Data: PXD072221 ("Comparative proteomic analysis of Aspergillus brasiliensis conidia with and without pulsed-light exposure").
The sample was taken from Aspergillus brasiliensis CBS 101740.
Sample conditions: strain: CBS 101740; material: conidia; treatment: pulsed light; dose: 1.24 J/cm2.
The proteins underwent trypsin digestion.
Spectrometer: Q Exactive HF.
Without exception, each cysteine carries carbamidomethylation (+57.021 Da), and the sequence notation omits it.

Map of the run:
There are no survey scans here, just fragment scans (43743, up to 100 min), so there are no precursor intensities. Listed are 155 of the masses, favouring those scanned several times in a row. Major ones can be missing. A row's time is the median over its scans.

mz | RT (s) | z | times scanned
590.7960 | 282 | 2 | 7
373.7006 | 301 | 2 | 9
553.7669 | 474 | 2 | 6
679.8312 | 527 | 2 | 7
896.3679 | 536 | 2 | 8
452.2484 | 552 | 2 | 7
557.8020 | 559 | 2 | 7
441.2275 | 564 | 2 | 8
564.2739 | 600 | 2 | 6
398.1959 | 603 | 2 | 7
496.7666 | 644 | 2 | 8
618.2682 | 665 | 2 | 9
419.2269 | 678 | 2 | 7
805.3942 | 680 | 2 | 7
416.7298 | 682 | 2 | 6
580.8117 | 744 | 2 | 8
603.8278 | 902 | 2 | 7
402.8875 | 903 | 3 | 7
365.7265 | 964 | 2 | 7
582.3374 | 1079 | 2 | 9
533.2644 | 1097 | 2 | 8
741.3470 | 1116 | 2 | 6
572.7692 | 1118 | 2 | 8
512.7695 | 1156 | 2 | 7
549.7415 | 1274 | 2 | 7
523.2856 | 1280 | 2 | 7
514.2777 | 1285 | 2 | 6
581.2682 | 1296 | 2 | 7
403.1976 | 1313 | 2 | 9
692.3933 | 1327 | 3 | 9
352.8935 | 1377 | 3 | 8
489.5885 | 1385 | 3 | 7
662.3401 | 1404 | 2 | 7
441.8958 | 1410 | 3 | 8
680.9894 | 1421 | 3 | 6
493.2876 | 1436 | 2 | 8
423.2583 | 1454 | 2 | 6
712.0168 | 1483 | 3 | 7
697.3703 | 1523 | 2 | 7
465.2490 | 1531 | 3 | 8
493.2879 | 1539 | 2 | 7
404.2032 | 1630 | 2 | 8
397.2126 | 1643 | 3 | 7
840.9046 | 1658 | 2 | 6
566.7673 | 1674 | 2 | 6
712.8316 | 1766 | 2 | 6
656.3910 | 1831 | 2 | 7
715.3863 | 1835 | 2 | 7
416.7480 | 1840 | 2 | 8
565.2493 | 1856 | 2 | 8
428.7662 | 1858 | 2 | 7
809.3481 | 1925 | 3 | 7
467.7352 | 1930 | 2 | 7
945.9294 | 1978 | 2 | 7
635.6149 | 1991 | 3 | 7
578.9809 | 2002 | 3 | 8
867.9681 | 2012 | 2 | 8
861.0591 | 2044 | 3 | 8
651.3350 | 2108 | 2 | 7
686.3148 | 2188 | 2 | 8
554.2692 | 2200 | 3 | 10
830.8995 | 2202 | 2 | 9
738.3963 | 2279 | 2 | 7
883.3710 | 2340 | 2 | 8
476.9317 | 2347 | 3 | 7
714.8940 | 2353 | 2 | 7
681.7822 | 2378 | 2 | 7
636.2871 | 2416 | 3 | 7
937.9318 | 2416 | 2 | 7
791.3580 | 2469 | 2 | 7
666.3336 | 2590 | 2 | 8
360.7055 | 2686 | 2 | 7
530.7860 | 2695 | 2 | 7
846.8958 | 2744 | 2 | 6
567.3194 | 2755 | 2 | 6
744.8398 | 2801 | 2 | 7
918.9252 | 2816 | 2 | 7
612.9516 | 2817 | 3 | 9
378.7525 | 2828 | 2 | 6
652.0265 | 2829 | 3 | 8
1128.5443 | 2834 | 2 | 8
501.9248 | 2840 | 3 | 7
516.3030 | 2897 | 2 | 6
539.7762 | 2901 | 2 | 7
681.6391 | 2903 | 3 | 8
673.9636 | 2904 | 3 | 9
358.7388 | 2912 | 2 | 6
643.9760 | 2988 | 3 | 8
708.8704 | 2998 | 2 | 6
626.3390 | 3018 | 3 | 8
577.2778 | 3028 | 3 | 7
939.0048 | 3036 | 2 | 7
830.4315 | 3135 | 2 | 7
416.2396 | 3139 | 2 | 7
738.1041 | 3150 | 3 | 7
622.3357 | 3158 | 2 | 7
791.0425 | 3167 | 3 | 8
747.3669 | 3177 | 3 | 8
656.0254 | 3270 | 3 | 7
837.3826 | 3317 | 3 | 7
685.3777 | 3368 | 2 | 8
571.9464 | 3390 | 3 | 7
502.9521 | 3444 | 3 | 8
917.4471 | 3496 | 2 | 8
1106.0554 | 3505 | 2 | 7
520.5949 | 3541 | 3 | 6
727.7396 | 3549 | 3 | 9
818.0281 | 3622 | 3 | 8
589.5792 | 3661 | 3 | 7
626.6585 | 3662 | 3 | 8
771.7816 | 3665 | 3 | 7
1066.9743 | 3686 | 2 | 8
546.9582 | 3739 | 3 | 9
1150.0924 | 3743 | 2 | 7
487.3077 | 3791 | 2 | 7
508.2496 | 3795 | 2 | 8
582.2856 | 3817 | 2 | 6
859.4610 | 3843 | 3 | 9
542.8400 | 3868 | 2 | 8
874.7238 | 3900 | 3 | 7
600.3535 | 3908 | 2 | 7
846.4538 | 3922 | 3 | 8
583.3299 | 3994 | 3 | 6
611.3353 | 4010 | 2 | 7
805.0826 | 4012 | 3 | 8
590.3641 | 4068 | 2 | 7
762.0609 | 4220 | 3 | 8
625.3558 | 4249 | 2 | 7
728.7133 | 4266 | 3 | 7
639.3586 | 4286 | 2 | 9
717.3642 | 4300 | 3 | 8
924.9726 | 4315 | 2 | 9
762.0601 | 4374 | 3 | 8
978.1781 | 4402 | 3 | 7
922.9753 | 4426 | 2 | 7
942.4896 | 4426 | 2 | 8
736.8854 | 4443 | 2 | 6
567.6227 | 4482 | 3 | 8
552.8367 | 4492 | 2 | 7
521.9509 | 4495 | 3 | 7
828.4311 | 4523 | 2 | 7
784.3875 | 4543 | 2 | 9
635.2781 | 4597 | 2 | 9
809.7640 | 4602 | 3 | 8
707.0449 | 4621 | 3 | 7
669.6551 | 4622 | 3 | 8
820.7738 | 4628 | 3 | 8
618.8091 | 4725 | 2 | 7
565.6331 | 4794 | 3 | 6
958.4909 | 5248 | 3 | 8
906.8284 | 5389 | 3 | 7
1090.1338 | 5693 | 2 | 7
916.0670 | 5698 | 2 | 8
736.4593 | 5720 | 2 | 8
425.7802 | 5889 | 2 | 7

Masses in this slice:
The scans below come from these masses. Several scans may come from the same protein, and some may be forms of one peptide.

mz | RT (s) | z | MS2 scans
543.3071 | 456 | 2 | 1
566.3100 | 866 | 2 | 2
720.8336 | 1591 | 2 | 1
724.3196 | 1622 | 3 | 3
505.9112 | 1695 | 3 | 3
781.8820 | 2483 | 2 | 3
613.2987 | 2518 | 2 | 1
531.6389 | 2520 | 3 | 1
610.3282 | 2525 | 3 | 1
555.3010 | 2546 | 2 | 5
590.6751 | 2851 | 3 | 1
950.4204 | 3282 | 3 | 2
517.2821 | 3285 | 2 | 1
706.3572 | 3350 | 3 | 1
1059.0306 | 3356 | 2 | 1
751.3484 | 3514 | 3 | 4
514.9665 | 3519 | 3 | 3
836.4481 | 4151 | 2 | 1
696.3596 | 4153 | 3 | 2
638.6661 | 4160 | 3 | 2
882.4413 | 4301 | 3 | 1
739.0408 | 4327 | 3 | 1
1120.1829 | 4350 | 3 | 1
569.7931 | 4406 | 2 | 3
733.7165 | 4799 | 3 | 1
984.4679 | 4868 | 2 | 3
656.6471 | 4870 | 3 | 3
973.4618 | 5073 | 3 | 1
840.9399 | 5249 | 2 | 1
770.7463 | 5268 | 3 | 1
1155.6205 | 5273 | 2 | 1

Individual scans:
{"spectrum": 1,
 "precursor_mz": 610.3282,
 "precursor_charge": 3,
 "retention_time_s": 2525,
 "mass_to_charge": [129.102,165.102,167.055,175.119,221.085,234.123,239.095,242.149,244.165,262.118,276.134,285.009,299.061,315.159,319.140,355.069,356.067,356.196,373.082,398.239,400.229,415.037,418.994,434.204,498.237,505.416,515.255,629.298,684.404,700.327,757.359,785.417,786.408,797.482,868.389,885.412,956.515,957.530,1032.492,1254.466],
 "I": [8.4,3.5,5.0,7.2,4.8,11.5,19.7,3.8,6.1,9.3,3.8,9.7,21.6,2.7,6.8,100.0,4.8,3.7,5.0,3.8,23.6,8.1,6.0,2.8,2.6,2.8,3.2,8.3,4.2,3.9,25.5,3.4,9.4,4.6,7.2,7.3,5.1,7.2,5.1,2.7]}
Putative peptide: IKQLNSLFQGANDGPAR, probability 0.99
Labelled peaks: y1+ = 175.119 | y6++ = 315.159 | y4+ = 400.229 | y9-H2O++ = 434.204 | y5-NH3+ = 498.237 | y5+ = 515.255 | y6+ = 629.298 | b6+ = 684.404 | y7+ = 700.327 | y8+ = 757.359 | b7+ = 797.482 | y9-NH3+ = 868.389 | y9+ = 885.412 | y10+ = 1032.492

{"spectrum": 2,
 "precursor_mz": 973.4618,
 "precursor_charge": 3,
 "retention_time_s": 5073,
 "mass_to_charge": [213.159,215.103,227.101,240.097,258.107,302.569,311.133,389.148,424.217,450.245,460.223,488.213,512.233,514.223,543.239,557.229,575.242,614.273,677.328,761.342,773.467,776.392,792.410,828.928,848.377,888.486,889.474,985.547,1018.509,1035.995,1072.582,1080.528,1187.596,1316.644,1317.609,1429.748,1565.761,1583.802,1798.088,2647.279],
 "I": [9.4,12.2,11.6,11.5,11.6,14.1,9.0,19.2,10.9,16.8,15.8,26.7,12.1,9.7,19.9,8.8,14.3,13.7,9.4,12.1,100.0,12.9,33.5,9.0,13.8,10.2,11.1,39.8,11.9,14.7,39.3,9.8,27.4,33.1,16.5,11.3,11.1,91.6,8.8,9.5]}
Putative peptide: DVEQAAFSPGSM[+15.9949]VPGIEDSPDPLLQFR, probability 0.90
Labelled peaks: b2+ = 215.103 | internal-EQ-H2O = 240.097 | internal-EQ = 258.107 | internal-PGSM[+15.9949] = 389.148 | y3+ = 450.245 | internal-PGSM[+15.9949]V = 488.213 | internal-PGIED = 512.233 | b5+ = 543.239 | b6+ = 614.273 | b7+ = 761.342 | y6+ = 773.467 | y14++ = 792.410 | b8+ = 848.377 | y7+ = 888.486 | y8+ = 985.547 | y19++ = 1035.995 | y9+ = 1072.582 | y10+ = 1187.596 | y11+ = 1316.644 | y12+ = 1429.748 | y14+ = 1583.802

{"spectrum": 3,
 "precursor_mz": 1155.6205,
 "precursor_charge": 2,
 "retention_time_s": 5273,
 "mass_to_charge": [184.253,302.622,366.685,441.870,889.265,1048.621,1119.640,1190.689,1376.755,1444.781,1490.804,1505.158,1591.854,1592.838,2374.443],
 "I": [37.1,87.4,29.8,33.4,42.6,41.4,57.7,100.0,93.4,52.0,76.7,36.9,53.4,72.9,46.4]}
Putative peptide: YGITNGLTNWAAAYATGLLLAR, probability 0.90
Labelled peaks: y10+ = 1048.621 | y11+ = 1119.640 | y12+ = 1190.689 | y13+ = 1376.755 | y14+ = 1490.804 | y15+ = 1591.854

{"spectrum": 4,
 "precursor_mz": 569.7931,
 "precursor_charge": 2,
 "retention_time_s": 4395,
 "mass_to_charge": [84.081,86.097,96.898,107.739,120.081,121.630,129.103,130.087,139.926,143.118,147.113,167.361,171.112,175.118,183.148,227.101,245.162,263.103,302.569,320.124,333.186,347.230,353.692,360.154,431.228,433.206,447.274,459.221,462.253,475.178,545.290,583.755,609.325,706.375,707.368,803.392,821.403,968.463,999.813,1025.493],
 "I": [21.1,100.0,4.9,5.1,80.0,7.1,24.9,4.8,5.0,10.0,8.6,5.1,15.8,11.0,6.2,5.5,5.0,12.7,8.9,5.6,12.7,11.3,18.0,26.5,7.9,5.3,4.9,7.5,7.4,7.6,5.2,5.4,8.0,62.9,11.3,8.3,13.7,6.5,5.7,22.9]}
Putative peptide: LGFDPFDVTK, probability 0.99
Labelled peaks: imm. K-NH3 = 84.081 | imm. L/I = 86.097 | imm. F = 120.081 | y1-H2O+ = 129.103 | y1-NH3+ = 130.087 | a2+ = 143.118 | y1+ = 147.113 | b2+ = 171.112 | internal-FD = 263.103 | internal-GFD = 320.124 | y3+ = 347.230 | y6++ = 353.692 | internal-FDP = 360.154 | b4+ = 433.206 | internal-PFDV = 459.221 | y4+ = 462.253 | internal-DPFD = 475.178 | y5+ = 609.325 | y6+ = 706.375 | y7-H2O+ = 803.392 | y7+ = 821.403 | y8+ = 968.463 | y9+ = 1025.493

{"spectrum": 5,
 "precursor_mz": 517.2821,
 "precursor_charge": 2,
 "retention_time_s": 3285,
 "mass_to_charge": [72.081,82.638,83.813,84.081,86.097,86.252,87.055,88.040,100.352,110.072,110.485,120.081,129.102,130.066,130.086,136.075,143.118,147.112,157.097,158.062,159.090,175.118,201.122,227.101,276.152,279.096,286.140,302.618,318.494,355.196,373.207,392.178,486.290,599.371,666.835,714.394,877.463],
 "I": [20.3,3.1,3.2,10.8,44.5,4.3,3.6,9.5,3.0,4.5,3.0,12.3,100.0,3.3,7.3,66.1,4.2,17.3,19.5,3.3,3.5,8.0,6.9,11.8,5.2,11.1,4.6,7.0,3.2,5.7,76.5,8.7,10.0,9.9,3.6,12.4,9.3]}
Putative peptide: GVYDLLPEK, probability 0.99
Labelled peaks: imm. V = 72.081 | imm. K-NH3 = 84.081 | imm. L/I = 86.097 | imm. D = 88.040 | a2+ = 129.102 | y1-NH3+ = 130.086 | imm. Y = 136.075 | y1+ = 147.112 | b2+ = 157.097 | internal-PE = 227.101 | y2+ = 276.152 | internal-YD = 279.096 | y3-H2O+ = 355.196 | y3+ = 373.207 | internal-YDL = 392.178 | y4+ = 486.290 | y5+ = 599.371 | y6+ = 714.394 | y7+ = 877.463

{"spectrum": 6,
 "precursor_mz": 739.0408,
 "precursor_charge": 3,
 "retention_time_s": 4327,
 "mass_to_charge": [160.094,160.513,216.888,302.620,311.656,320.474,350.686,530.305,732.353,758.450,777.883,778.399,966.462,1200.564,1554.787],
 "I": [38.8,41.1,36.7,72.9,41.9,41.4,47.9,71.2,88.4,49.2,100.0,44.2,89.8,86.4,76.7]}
Putative peptide: GVYDLLPEKSFSFSDVQQR, probability 0.90
Labelled peaks: y4+ = 530.305 | y6+ = 732.353 | y13++ = 777.883 | y8+ = 966.462 | y10+ = 1200.564

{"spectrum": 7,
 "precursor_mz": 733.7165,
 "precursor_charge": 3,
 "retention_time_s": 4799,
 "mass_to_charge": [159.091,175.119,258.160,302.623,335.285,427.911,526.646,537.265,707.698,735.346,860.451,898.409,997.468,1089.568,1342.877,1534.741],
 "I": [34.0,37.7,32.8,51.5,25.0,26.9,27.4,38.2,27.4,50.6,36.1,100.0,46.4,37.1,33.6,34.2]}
Putative peptide: FTNRDIITQIVYSEISGDK, probability 0.90
Labelled peaks: y7+ = 735.346 | b7+ = 860.451 | y8+ = 898.409 | y9+ = 997.468 | b9+ = 1089.568

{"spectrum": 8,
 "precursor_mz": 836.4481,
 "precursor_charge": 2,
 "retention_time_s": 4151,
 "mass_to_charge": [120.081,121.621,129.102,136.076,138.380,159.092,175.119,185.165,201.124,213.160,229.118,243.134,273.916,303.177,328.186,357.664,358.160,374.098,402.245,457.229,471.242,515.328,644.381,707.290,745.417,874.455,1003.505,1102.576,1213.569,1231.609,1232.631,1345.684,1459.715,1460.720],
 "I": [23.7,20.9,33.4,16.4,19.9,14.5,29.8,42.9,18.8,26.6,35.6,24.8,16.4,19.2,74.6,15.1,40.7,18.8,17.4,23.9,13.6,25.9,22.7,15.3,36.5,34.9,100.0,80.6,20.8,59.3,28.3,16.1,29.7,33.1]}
Putative peptide: VLDLEVEETELVQR, probability 0.90
Labelled peaks: y1+ = 175.119 | a2+ = 185.165 | internal-LD-CO = 201.124 | b2+ = 213.160 | internal-LD = 229.118 | internal-LE = 243.134 | y2+ = 303.177 | b3+ = 328.186 | internal-DLE = 358.160 | y3+ = 402.245 | internal-DLEV = 457.229 | internal-LDLE = 471.242 | y4+ = 515.328 | y5+ = 644.381 | y6+ = 745.417 | y7+ = 874.455 | y8+ = 1003.505 | y9+ = 1102.576 | y10+ = 1231.609 | y12+ = 1459.715 | y12+ iso1 = 1460.720

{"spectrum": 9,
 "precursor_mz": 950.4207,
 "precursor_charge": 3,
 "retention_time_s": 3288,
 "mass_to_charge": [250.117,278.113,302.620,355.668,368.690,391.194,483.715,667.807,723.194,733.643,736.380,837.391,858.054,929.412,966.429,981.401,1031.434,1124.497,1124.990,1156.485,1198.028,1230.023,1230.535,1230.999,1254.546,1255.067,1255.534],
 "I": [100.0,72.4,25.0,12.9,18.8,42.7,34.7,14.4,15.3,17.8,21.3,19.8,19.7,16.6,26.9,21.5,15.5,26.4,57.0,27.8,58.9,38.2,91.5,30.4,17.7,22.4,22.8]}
Putative peptide: NYIFGGHVAEYM[+15.9949]EGLADDDEERFR, probability 0.90
Labelled peaks: a2+ = 250.117 | b2+ = 278.113 | y5++ = 368.690 | b3+ = 391.194 | y7++ = 483.715 | y5+ = 736.380 | y22+++ = 858.054 | y7+ = 966.429 | y16++ = 981.401 | y20-CH4SO++ = 1124.497 | y20-CH4SO++ iso1 = 1124.990 | y20++ = 1156.485 | y21-CH4SO++ = 1198.028 | y21++ = 1230.023 | y21++ iso1 = 1230.535 | b22-H2O++ = 1255.534

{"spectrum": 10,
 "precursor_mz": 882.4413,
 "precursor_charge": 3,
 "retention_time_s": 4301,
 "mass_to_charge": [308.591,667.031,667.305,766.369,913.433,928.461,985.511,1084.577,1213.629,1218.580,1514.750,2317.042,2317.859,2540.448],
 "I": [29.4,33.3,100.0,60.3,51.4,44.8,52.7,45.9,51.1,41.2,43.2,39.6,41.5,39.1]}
Putative peptide: LGVSSAHIYGVEVNTGFFVGNYGEK with an M+1 precursor, probability 0.90
Labelled peaks: y6+ = 667.305 | y7+ = 766.369 | y8+ = 913.433 | b10+ = 985.511 | b11+ = 1084.577 | b12+ = 1213.629 | y11+ = 1218.580

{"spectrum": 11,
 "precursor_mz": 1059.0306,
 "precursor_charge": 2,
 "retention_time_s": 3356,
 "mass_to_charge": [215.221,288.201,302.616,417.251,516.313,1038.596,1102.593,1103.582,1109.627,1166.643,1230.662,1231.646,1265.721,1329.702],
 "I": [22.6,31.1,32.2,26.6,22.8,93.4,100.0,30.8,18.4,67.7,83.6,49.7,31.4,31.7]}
Putative peptide: AELGDSSQVGAPM[+15.9949]SGVVVEIR, probability 0.90
Labelled peaks: y2+ = 288.201 | y3+ = 417.251 | y4+ = 516.313 | y10-CH4SO+ = 1038.596 | y10+ = 1102.593 | y11-CH4SO+ = 1109.627 | y12+ = 1230.662 | y13-CH4SO+ = 1265.721 | y13+ = 1329.702

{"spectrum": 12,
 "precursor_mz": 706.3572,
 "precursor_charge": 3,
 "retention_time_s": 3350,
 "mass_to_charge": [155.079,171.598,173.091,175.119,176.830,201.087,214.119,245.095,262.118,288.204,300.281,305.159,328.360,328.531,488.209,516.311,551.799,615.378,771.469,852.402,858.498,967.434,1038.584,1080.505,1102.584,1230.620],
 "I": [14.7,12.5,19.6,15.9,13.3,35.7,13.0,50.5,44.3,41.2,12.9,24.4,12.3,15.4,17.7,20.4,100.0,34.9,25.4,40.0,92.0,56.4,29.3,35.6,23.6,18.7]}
Same neutral mass as scan 11, in a different charge state and at about the same time. Recurring here: scan 11's y2+, y4+ and y10+.
Putative peptide: AELGDSSQVGAPM[+15.9949]SGVVVEIR, probability 0.90
Labelled peaks: a2+ = 173.091 | y1+ = 175.119 | b2+ = 201.087 | internal-PM[+15.9949] = 245.095 | y2+ = 288.204 | y4+ = 516.311 | y10++ = 551.799 | y5+ = 615.378 | y7+ = 771.469 | y8+ = 858.498 | y10-CH4SO+ = 1038.584 | y10+ = 1102.584

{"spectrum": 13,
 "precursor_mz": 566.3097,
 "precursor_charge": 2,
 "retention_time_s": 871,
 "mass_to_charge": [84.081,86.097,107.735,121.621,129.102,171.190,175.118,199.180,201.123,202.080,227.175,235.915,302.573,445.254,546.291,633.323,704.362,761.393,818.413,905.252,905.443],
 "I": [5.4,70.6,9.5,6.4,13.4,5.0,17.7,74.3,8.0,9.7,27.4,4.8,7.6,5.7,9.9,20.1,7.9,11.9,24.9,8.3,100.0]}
Putative peptide: LLSGGASTAAQR, probability 0.99
Labelled peaks: imm. L/I = 86.097 | y1+ = 175.118 | a2+ = 199.180 | internal-LS = 201.123 | internal-SGG = 202.080 | b2+ = 227.175 | y4+ = 445.254 | y5+ = 546.291 | y6+ = 633.323 | y7+ = 704.362 | y8+ = 761.393 | y9+ = 818.413 | y10+ = 905.443

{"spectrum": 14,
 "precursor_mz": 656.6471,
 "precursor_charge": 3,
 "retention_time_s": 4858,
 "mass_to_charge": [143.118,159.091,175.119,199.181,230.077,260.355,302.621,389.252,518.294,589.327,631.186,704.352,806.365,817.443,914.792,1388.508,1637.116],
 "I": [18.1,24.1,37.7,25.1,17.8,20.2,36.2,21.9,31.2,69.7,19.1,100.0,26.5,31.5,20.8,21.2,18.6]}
Putative peptide: FPGFDIESEELDAETLR, probability 0.90
Labelled peaks: y1+ = 175.119 | y3+ = 389.252 | y4+ = 518.294 | y5+ = 589.327 | y6+ = 704.352 | b7+ = 806.365 | y7+ = 817.443

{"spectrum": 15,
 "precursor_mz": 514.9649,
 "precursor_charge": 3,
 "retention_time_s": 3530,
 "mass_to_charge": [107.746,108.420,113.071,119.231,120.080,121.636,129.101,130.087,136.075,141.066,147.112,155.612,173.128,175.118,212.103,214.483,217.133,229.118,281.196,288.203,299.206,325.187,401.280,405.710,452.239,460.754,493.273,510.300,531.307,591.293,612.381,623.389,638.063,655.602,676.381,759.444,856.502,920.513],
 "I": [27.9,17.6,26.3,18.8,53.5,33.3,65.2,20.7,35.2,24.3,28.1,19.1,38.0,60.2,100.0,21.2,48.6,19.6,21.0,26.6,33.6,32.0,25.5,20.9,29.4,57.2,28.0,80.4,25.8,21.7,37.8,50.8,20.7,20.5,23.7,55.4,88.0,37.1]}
Putative peptide: KAVPNIPFQM[+15.9949]LLR, probability 0.99
Labelled peaks: imm. F = 120.080 | y1+ = 175.118 | b3-H2O+ = 281.196 | y2+ = 288.203 | b3+ = 299.206 | internal-PNI = 325.187 | y3+ = 401.280 | y7-NH3++ = 452.239 | y7++ = 460.754 | b5-NH3+ = 493.273 | b5+ = 510.300 | y5-CH4SO+ = 612.381 | b6+ = 623.389 | y5+ = 676.381 | y6-CH4SO+ = 759.444 | y7-CH4SO+ = 856.502 | y7+ = 920.513

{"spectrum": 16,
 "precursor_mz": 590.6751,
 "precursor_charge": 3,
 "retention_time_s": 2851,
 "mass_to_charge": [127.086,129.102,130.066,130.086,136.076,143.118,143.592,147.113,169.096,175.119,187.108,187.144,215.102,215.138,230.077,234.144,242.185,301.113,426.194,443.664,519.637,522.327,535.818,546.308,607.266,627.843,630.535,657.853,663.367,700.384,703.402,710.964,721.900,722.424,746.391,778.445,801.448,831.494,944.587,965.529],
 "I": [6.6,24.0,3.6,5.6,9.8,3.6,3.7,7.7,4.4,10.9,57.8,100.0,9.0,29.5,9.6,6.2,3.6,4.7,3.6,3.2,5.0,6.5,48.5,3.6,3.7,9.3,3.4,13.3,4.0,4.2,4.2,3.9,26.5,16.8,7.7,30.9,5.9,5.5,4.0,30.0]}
Putative peptide: TLLKEDIRPSDILTR, probability 0.90
Labelled peaks: y1+ = 175.119 | a2+ = 187.144 | b2+ = 215.138 | internal-LK = 242.185 | y9++ = 535.818 | y11++ = 657.853 | b6+ = 700.384 | y12++ = 721.900 | y13++ = 778.445 | y7+ = 801.448

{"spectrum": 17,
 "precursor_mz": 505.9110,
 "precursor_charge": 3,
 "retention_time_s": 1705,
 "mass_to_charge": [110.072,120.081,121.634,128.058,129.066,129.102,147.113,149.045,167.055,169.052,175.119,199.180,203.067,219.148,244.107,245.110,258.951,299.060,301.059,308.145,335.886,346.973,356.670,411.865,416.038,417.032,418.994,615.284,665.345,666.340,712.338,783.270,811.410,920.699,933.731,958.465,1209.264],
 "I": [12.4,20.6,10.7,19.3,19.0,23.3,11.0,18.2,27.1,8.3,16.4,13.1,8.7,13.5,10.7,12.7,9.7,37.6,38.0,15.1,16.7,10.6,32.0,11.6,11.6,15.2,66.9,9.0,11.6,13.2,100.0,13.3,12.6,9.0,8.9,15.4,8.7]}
Putative peptide: GASDGGIFVPHSESR, probability 0.90
Labelled peaks: imm. H = 110.072 | imm. F = 120.081 | b2+ = 129.066 | y1+ = 175.119 | y5++ = 308.145 | y6++ = 356.670 | y5+ = 615.284 | y6+ = 712.338 | y7+ = 811.410 | y8+ = 958.465

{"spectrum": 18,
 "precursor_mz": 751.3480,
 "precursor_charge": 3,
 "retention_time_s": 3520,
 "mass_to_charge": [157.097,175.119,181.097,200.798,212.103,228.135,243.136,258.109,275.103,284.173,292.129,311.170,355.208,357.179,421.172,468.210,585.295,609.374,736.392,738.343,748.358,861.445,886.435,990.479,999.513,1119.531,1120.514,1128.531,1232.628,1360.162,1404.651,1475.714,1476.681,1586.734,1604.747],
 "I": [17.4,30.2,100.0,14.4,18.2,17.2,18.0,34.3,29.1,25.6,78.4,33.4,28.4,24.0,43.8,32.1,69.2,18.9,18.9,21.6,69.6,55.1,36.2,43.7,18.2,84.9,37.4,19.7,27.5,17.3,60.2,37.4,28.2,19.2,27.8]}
Putative peptide: YQEAGVEAGDIEELYTEAHK, probability 0.99
Labelled peaks: internal-GV = 157.097 | internal-AGV = 228.135 | internal-IE = 243.136 | internal-QE = 258.109 | b2-NH3+ = 275.103 | y2+ = 284.173 | b2+ = 292.129 | y3+ = 355.208 | internal-EAGV = 357.179 | b3+ = 421.172 | y5+ = 585.295 | y13++ = 738.343 | y6+ = 748.358 | y7+ = 861.445 | y8+ = 990.479 | y9+ = 1119.531 | y10+ = 1232.628 | y12+ = 1404.651 | y13+ = 1475.714 | y14-H2O+ = 1586.734 | y14+ = 1604.747

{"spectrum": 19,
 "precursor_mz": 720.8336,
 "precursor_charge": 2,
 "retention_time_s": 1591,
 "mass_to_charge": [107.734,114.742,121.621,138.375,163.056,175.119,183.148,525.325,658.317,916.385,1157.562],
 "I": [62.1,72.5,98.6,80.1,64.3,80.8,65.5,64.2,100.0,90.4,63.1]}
Putative peptide: DAPLQEEPEAGER, probability 0.90
Labelled peaks: y1+ = 175.119 | y6+ = 658.317 | y8+ = 916.385 | y10+ = 1157.562

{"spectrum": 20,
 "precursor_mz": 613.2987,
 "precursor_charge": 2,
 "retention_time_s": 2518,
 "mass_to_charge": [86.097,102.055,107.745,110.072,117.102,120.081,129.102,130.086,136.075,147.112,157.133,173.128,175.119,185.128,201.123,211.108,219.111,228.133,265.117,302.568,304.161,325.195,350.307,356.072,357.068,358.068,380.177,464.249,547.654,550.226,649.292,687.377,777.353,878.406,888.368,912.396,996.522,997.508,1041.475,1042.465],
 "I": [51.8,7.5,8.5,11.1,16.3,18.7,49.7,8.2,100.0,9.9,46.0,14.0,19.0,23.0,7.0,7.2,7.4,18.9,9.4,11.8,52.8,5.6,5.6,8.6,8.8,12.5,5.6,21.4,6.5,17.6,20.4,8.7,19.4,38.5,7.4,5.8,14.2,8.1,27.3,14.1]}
Putative peptide: ALYTQVMDER, probability 0.99
Labelled peaks: imm. L/I = 86.097 | imm. E = 102.055 | imm. Y = 136.075 | a2+ = 157.133 | y1+ = 175.119 | b2+ = 185.128 | internal-QV = 228.133 | internal-YT = 265.117 | y2+ = 304.161 | y6-H2O++ = 380.177 | y4+ = 550.226 | y5+ = 649.292 | y6+ = 777.353 | y7+ = 878.406

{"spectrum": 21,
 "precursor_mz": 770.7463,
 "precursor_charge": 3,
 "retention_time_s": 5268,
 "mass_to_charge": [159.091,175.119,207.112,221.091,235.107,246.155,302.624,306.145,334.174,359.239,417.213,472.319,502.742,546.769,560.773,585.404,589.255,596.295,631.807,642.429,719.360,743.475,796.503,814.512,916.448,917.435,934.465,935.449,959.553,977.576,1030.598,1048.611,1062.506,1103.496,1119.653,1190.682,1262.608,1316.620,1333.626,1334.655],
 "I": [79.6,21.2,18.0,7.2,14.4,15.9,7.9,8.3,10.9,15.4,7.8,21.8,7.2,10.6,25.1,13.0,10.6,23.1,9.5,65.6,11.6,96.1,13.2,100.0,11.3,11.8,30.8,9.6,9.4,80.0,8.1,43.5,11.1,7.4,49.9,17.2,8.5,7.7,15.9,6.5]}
Same neutral mass as scan 3, in a different charge state and at about the same time. Shared peaks include that scan's y10+, y11+ and y12+.
Putative peptide: YGITNGLTNWAAAYATGLLLAR, probability 0.99
Labelled peaks: imm. W = 159.091 | y1+ = 175.119 | internal-AY-CO = 207.112 | b2+ = 221.091 | internal-AY = 235.107 | y2+ = 246.155 | internal-AAY = 306.145 | b3+ = 334.174 | y3+ = 359.239 | b4-H2O+ = 417.213 | y4+ = 472.319 | y5+ = 585.404 | b6-NH3+ = 589.255 | y6+ = 642.429 | b7+ = 719.360 | y7+ = 743.475 | y8-H2O+ = 796.503 | y8+ = 814.512 | b9-H2O+ = 916.448 | b9-NH3+ = 917.435 | b9+ = 934.465 | y9-H2O+ = 959.553 | y9+ = 977.576 | y10-H2O+ = 1030.598 | y10+ = 1048.611 | y11+ = 1119.653 | y12+ = 1190.682 | b12+ = 1262.608 | b13-NH3+ = 1316.620

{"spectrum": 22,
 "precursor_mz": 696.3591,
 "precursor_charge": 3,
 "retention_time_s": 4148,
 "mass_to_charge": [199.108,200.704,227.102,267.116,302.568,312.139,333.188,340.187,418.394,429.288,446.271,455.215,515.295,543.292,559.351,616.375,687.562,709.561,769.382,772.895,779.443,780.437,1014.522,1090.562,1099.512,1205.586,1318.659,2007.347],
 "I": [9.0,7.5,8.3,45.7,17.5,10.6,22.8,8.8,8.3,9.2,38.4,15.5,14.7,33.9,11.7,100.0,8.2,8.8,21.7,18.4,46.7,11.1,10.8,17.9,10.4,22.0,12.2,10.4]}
Putative peptide: no peptide assigned

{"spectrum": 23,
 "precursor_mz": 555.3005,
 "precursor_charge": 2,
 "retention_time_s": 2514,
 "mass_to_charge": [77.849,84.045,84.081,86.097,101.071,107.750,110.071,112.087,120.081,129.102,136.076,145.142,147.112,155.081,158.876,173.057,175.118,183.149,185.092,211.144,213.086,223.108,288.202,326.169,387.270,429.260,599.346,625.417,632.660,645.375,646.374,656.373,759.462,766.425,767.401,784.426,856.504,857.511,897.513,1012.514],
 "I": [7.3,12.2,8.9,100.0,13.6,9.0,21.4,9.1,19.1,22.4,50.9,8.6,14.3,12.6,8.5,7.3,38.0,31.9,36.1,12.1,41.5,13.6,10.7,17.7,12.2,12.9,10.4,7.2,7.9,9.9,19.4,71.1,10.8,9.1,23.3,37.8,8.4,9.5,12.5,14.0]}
Putative peptide: DPIQGPDVIR, probability 0.99
Labelled peaks: imm. Q-NH3 = 84.045 | imm. L/I = 86.097 | imm. Q = 101.071 | imm. R-NH3 = 112.087 | internal-GP = 155.081 | y1+ = 175.118 | internal-PI-CO = 183.149 | a2+ = 185.092 | internal-PI = 211.144 | b2+ = 213.086 | y2+ = 288.202 | b3+ = 326.169 | y3+ = 387.270 | y5+ = 599.346 | y6+ = 656.373 | y7-H2O+ = 766.425 | y7-NH3+ = 767.401 | y7+ = 784.426 | y8+ = 897.513

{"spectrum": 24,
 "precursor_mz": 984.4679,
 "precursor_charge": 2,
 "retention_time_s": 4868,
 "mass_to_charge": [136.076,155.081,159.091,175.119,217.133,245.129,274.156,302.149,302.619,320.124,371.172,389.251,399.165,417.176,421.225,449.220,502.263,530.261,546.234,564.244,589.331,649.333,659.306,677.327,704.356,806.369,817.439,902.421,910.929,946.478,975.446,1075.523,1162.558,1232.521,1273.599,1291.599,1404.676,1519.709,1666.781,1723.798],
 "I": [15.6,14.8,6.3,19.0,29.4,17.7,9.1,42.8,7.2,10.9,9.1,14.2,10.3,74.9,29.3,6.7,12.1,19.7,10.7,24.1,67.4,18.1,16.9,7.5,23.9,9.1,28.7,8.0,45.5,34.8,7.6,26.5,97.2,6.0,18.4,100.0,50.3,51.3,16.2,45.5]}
The same neutral mass as scan 14, in a different charge state and at about the same time. Recurring here: scan 14's b7+, y1+, y3+, y5+, y6+ and y7+.
Putative peptide: FPGFDIESEELDAETLR, probability 0.99
Labelled peaks: internal-PG = 155.081 | y1+ = 175.119 | a2+ = 217.133 | b2+ = 245.129 | a3+ = 274.156 | b3+ = 302.149 | internal-GFD = 320.124 | y3+ = 389.251 | internal-PGFD = 417.176 | a4+ = 421.225 | b4+ = 449.220 | internal-PGFDI = 530.261 | b5-H2O+ = 546.234 | b5+ = 564.244 | y5+ = 589.331 | a6+ = 649.333 | internal-PGFDIE = 659.306 | b6+ = 677.327 | y6+ = 704.356 | b7+ = 806.369 | y7+ = 817.439 | y16-NH3++ = 902.421 | y16++ = 910.929 | y8+ = 946.478 | y9+ = 1075.523 | y10+ = 1162.558 | y11-H2O+ = 1273.599 | y11+ = 1291.599 | y12+ = 1404.676 | y13+ = 1519.709 | y14+ = 1666.781 | y15+ = 1723.798

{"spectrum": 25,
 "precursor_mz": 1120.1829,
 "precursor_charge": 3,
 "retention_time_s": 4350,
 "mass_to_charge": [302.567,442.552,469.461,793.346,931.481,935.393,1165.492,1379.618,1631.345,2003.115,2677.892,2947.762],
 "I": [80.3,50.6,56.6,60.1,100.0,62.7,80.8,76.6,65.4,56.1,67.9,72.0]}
Putative peptide: KLGLDEQFPGVEEADGEYTLTEAAETDDGTR with an M+2 precursor, probability 0.60
Labelled peaks: b8+ = 931.481 | y9+ = 935.393 | y11+ = 1165.492 | y13+ = 1379.618

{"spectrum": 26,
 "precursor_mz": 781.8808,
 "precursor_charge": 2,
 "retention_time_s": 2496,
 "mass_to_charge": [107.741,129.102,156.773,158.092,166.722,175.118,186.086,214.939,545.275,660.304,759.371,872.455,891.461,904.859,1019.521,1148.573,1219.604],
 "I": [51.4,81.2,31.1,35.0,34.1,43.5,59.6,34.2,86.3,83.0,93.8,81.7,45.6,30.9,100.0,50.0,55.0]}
Putative peptide: NAGTAEFLVDQQNR, probability 0.99
Labelled peaks: a2+ = 158.092 | y1+ = 175.118 | b2+ = 186.086 | y4+ = 545.275 | y5+ = 660.304 | y6+ = 759.371 | y7+ = 872.455 | y8+ = 1019.521 | y9+ = 1148.573 | y10+ = 1219.604

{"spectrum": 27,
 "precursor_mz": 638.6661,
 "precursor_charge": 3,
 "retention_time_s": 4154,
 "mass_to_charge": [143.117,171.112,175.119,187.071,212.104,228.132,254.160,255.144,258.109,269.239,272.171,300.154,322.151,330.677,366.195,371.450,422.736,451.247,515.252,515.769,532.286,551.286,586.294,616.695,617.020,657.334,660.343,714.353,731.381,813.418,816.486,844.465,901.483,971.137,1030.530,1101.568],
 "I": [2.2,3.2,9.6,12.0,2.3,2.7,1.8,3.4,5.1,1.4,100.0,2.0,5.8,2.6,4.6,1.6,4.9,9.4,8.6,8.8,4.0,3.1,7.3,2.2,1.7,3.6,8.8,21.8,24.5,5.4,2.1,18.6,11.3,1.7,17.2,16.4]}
Putative peptide: [+42.0106]-AAHPLQALGEAVGAAGADPR, probability 0.99
Labelled peaks: internal-LG-CO = 143.117 | internal-LG = 171.112 | y1+ = 175.119 | internal-GE = 187.071 | internal-AVG = 228.132 | y2-H2O+ = 254.160 | y2-NH3+ = 255.144 | internal-GEA = 258.109 | y2+ = 272.171 | internal-LGE = 300.154 | b3+ = 322.151 | b6++ = 330.677 | b7++ = 366.195 | b8++ = 422.736 | b9++ = 451.247 | y5+ = 515.252 | b10++ = 515.769 | b5+ = 532.286 | b11++ = 551.286 | y6+ = 586.294 | y7+ = 657.334 | b6+ = 660.343 | y8+ = 714.353 | b7+ = 731.381 | y9+ = 813.418 | b8+ = 844.465 | b9+ = 901.483 | b10+ = 1030.530 | b11+ = 1101.568

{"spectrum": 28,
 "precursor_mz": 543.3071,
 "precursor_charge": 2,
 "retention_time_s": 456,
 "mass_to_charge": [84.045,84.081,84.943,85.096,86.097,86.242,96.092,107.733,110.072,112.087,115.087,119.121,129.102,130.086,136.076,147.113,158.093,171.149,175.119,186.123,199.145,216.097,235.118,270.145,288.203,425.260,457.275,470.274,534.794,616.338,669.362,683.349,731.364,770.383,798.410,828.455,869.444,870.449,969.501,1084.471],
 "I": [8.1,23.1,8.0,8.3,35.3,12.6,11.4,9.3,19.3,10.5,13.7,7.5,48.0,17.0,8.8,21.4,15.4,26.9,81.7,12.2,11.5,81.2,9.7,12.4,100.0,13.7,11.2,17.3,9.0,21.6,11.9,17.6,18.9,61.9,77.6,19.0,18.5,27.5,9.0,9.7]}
Putative peptide: VVRDQAELR, probability 0.99
Labelled peaks: imm. E-H2O = 84.045 | imm. L/I = 86.097 | imm. R-NH3 = 112.087 | y1-NH3+ = 158.093 | a2+ = 171.149 | y1+ = 175.119 | b2+ = 199.145 | y2+ = 288.203 | b4+ = 470.274 | prec-NH3++ = 534.794 | y5+ = 616.338 | b6+ = 669.362 | y6+ = 731.364 | b7+ = 798.410 | y7-H2O+ = 869.444 | y7-NH3+ = 870.449 | y8-NH3+ = 969.501

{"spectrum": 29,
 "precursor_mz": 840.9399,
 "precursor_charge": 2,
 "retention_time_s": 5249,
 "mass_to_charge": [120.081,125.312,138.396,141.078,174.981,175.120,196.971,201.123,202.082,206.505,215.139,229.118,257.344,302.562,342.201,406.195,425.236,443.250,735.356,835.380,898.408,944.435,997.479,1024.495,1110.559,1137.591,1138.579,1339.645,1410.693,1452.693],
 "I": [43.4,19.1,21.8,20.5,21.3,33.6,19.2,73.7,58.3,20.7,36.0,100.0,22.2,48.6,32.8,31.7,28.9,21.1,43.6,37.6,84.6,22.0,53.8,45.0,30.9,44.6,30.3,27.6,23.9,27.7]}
Relative to scan 7, this peptide measures about 518.26 Da lighter. Recurring here: scan 7's y7+, y8+ and y9+.
Putative peptide: DIITQIVYSEISGDK, probability 0.99
Labelled peaks: a2+ = 201.123 | internal-IT = 215.139 | b2+ = 229.118 | b3+ = 342.201 | y4+ = 406.195 | b4-H2O+ = 425.236 | b4+ = 443.250 | y7+ = 735.356 | y8+ = 898.408 | y9+ = 997.479 | y10+ = 1110.559

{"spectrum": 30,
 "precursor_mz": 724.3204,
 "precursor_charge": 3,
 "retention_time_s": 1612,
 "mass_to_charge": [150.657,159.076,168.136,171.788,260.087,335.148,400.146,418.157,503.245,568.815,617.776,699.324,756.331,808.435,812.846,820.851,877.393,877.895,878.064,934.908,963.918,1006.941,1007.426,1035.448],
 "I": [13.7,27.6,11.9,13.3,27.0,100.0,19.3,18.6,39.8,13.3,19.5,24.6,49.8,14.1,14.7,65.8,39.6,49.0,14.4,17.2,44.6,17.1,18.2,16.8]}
Putative peptide: unknown

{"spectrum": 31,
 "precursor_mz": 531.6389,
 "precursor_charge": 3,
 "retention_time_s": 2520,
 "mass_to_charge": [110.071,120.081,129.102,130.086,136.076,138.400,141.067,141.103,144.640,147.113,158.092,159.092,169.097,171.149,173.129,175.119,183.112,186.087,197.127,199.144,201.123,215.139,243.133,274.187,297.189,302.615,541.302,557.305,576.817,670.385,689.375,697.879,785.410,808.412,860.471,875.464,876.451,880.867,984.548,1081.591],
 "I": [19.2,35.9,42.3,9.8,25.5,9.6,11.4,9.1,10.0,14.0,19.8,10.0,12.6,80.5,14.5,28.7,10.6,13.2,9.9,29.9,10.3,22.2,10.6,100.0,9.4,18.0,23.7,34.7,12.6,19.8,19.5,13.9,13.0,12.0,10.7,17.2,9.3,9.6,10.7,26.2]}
Putative peptide: VVEIAPAKDLPADVR, probability 0.99
Labelled peaks: internal-AP-CO = 141.103 | y1-NH3+ = 158.092 | internal-AP = 169.097 | a2+ = 171.149 | y1+ = 175.119 | b2+ = 199.144 | internal-EI-CO = 215.139 | internal-EI = 243.133 | y2+ = 274.187 | internal-PAK = 297.189 | y10++ = 541.302 | y5+ = 557.305 | y11++ = 576.817 | y6+ = 670.385 | y13-NH3++ = 689.375 | y13++ = 697.879 | y7+ = 785.410 | y9+ = 984.548 | y10+ = 1081.591

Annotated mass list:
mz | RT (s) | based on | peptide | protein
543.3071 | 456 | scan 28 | VVRDQAELR | Pyruvate carboxylase (A0A1L9UI34)
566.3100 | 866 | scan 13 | LLSGGASTAAQR | fumarate reductase (NADH) (A0A1L9UJ02)
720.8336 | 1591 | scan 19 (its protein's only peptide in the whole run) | DAPLQEEPEAGER | Zinc finger CHCC-type domain-containing protein (A0A1L9UVK5) (rests on one peptide)
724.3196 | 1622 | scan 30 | unassigned | -
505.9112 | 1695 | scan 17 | GASDGGIFVPHSESR | Large ribosomal subunit protein uL18 C-terminal eukaryotes domain-containing protein (A0A1L9UQ42)
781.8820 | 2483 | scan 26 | NAGTAEFLVDQQNR | Pyruvate carboxylase (A0A1L9UI34)
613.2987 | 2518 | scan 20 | ALYTQVMDER | Catalase core domain-containing protein (A0A1L9UDN4)
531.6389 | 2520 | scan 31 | VVEIAPAKDLPADVR | Pyruvate carboxylase (A0A1L9UI34)
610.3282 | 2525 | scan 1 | IKQLNSLFQGANDGPAR | Catalase core domain-containing protein (A0A1L9UDN4)
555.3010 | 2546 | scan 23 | DPIQGPDVIR | Catalase core domain-containing protein (A0A1L9UDN4)
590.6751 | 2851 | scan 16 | TLLKEDIRPSDILTR | dihydroxy-acid dehydratase (A0A1L9UZG6)
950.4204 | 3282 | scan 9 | NYIFGGHVAEYM[+15.9949]EGLADDDEERFR | Large ribosomal subunit protein uL18 C-terminal eukaryotes domain-containing protein (A0A1L9UQ42)
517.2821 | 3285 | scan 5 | GVYDLLPEK | Catalase core domain-containing protein (A0A1L9UDN4)
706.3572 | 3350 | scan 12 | AELGDSSQVGAPM[+15.9949]SGVVVEIR | Pyruvate carboxylase (A0A1L9UI34)
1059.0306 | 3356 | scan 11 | AELGDSSQVGAPM[+15.9949]SGVVVEIR | Pyruvate carboxylase (A0A1L9UI34)
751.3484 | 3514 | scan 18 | YQEAGVEAGDIEELYTEAHK | Large ribosomal subunit protein uL18 C-terminal eukaryotes domain-containing protein (A0A1L9UQ42)
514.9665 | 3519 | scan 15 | KAVPNIPFQM[+15.9949]LLR | Pyruvate carboxylase (A0A1L9UI34)
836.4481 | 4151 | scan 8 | VLDLEVEETELVQR | dihydroxy-acid dehydratase (A0A1L9UZG6)
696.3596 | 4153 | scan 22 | unassigned | -
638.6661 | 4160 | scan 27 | [+42.0106]-AAHPLQALGEAVGAAGADPR | Catalase core domain-containing protein (A0A1L9UDN4)
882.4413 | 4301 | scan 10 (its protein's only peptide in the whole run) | LGVSSAHIYGVEVNTGFFVGNYGEK with an M+1 precursor | allantoicase (A0A1L9UW84) (rests on one peptide)
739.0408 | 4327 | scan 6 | GVYDLLPEKSFSFSDVQQR | Catalase core domain-containing protein (A0A1L9UDN4)
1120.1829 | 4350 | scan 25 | KLGLDEQFPGVEEADGEYTLTEAAETDDGTR with an M+2 precursor (uncertain) | Large ribosomal subunit protein uL18 C-terminal eukaryotes domain-containing protein (A0A1L9UQ42), if the peptide is right
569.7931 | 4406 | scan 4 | LGFDPFDVTK | Catalase core domain-containing protein (A0A1L9UDN4)
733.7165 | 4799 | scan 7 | FTNRDIITQIVYSEISGDK | Large ribosomal subunit protein uL18 C-terminal eukaryotes domain-containing protein (A0A1L9UQ42)
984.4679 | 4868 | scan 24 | FPGFDIESEELDAETLR | Large ribosomal subunit protein uL18 C-terminal eukaryotes domain-containing protein (A0A1L9UQ42)
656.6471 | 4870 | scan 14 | FPGFDIESEELDAETLR | Large ribosomal subunit protein uL18 C-terminal eukaryotes domain-containing protein (A0A1L9UQ42)
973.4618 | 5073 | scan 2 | DVEQAAFSPGSM[+15.9949]VPGIEDSPDPLLQFR | Catalase core domain-containing protein (A0A1L9UDN4)
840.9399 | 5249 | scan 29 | DIITQIVYSEISGDK | Large ribosomal subunit protein uL18 C-terminal eukaryotes domain-containing protein (A0A1L9UQ42)
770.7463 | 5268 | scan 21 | YGITNGLTNWAAAYATGLLLAR | Large ribosomal subunit protein uL18 C-terminal eukaryotes domain-containing protein (A0A1L9UQ42)
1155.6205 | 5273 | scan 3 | YGITNGLTNWAAAYATGLLLAR | Large ribosomal subunit protein uL18 C-terminal eukaryotes domain-containing protein (A0A1L9UQ42)

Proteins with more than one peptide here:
- Scans 1, 2, 4, 5, 6, 20, 23 and 27: 8 peptides of Catalase core domain-containing protein (ASPBRDRAFT_208500, A0A1L9UDN4). These scans cover residues 2-38, 169-178, 306-315, 342-368, 464-473 and 512-530 of its 566 residues.
- Scans 3, 7, 9, 14, 17, 18, 21, 24 and 29: 7 peptides of Large ribosomal subunit protein uL18 C-terminal eukaryotes domain-containing protein (ASPBRDRAFT_205847, A0A1L9UQ42). These scans cover residues 59-77, 90-111, 172-227 and 233-252 of its 304 residues. Scan 25 may belong here too.
- Scans 8 and 16: 2 peptides of dihydroxy-acid dehydratase (ASPBRDRAFT_140576, A0A1L9UZG6). These scans cover residues 287-301 and 558-571 of its 615 residues.
- Scans 11, 12, 15, 26, 28 and 31: 5 peptides of Pyruvate carboxylase (ASPBRDRAFT_127560, A0A1L9UI34). These scans cover residues 212-220, 280-294, 312-325, 647-659 and 1116-1136 of its 1192 residues.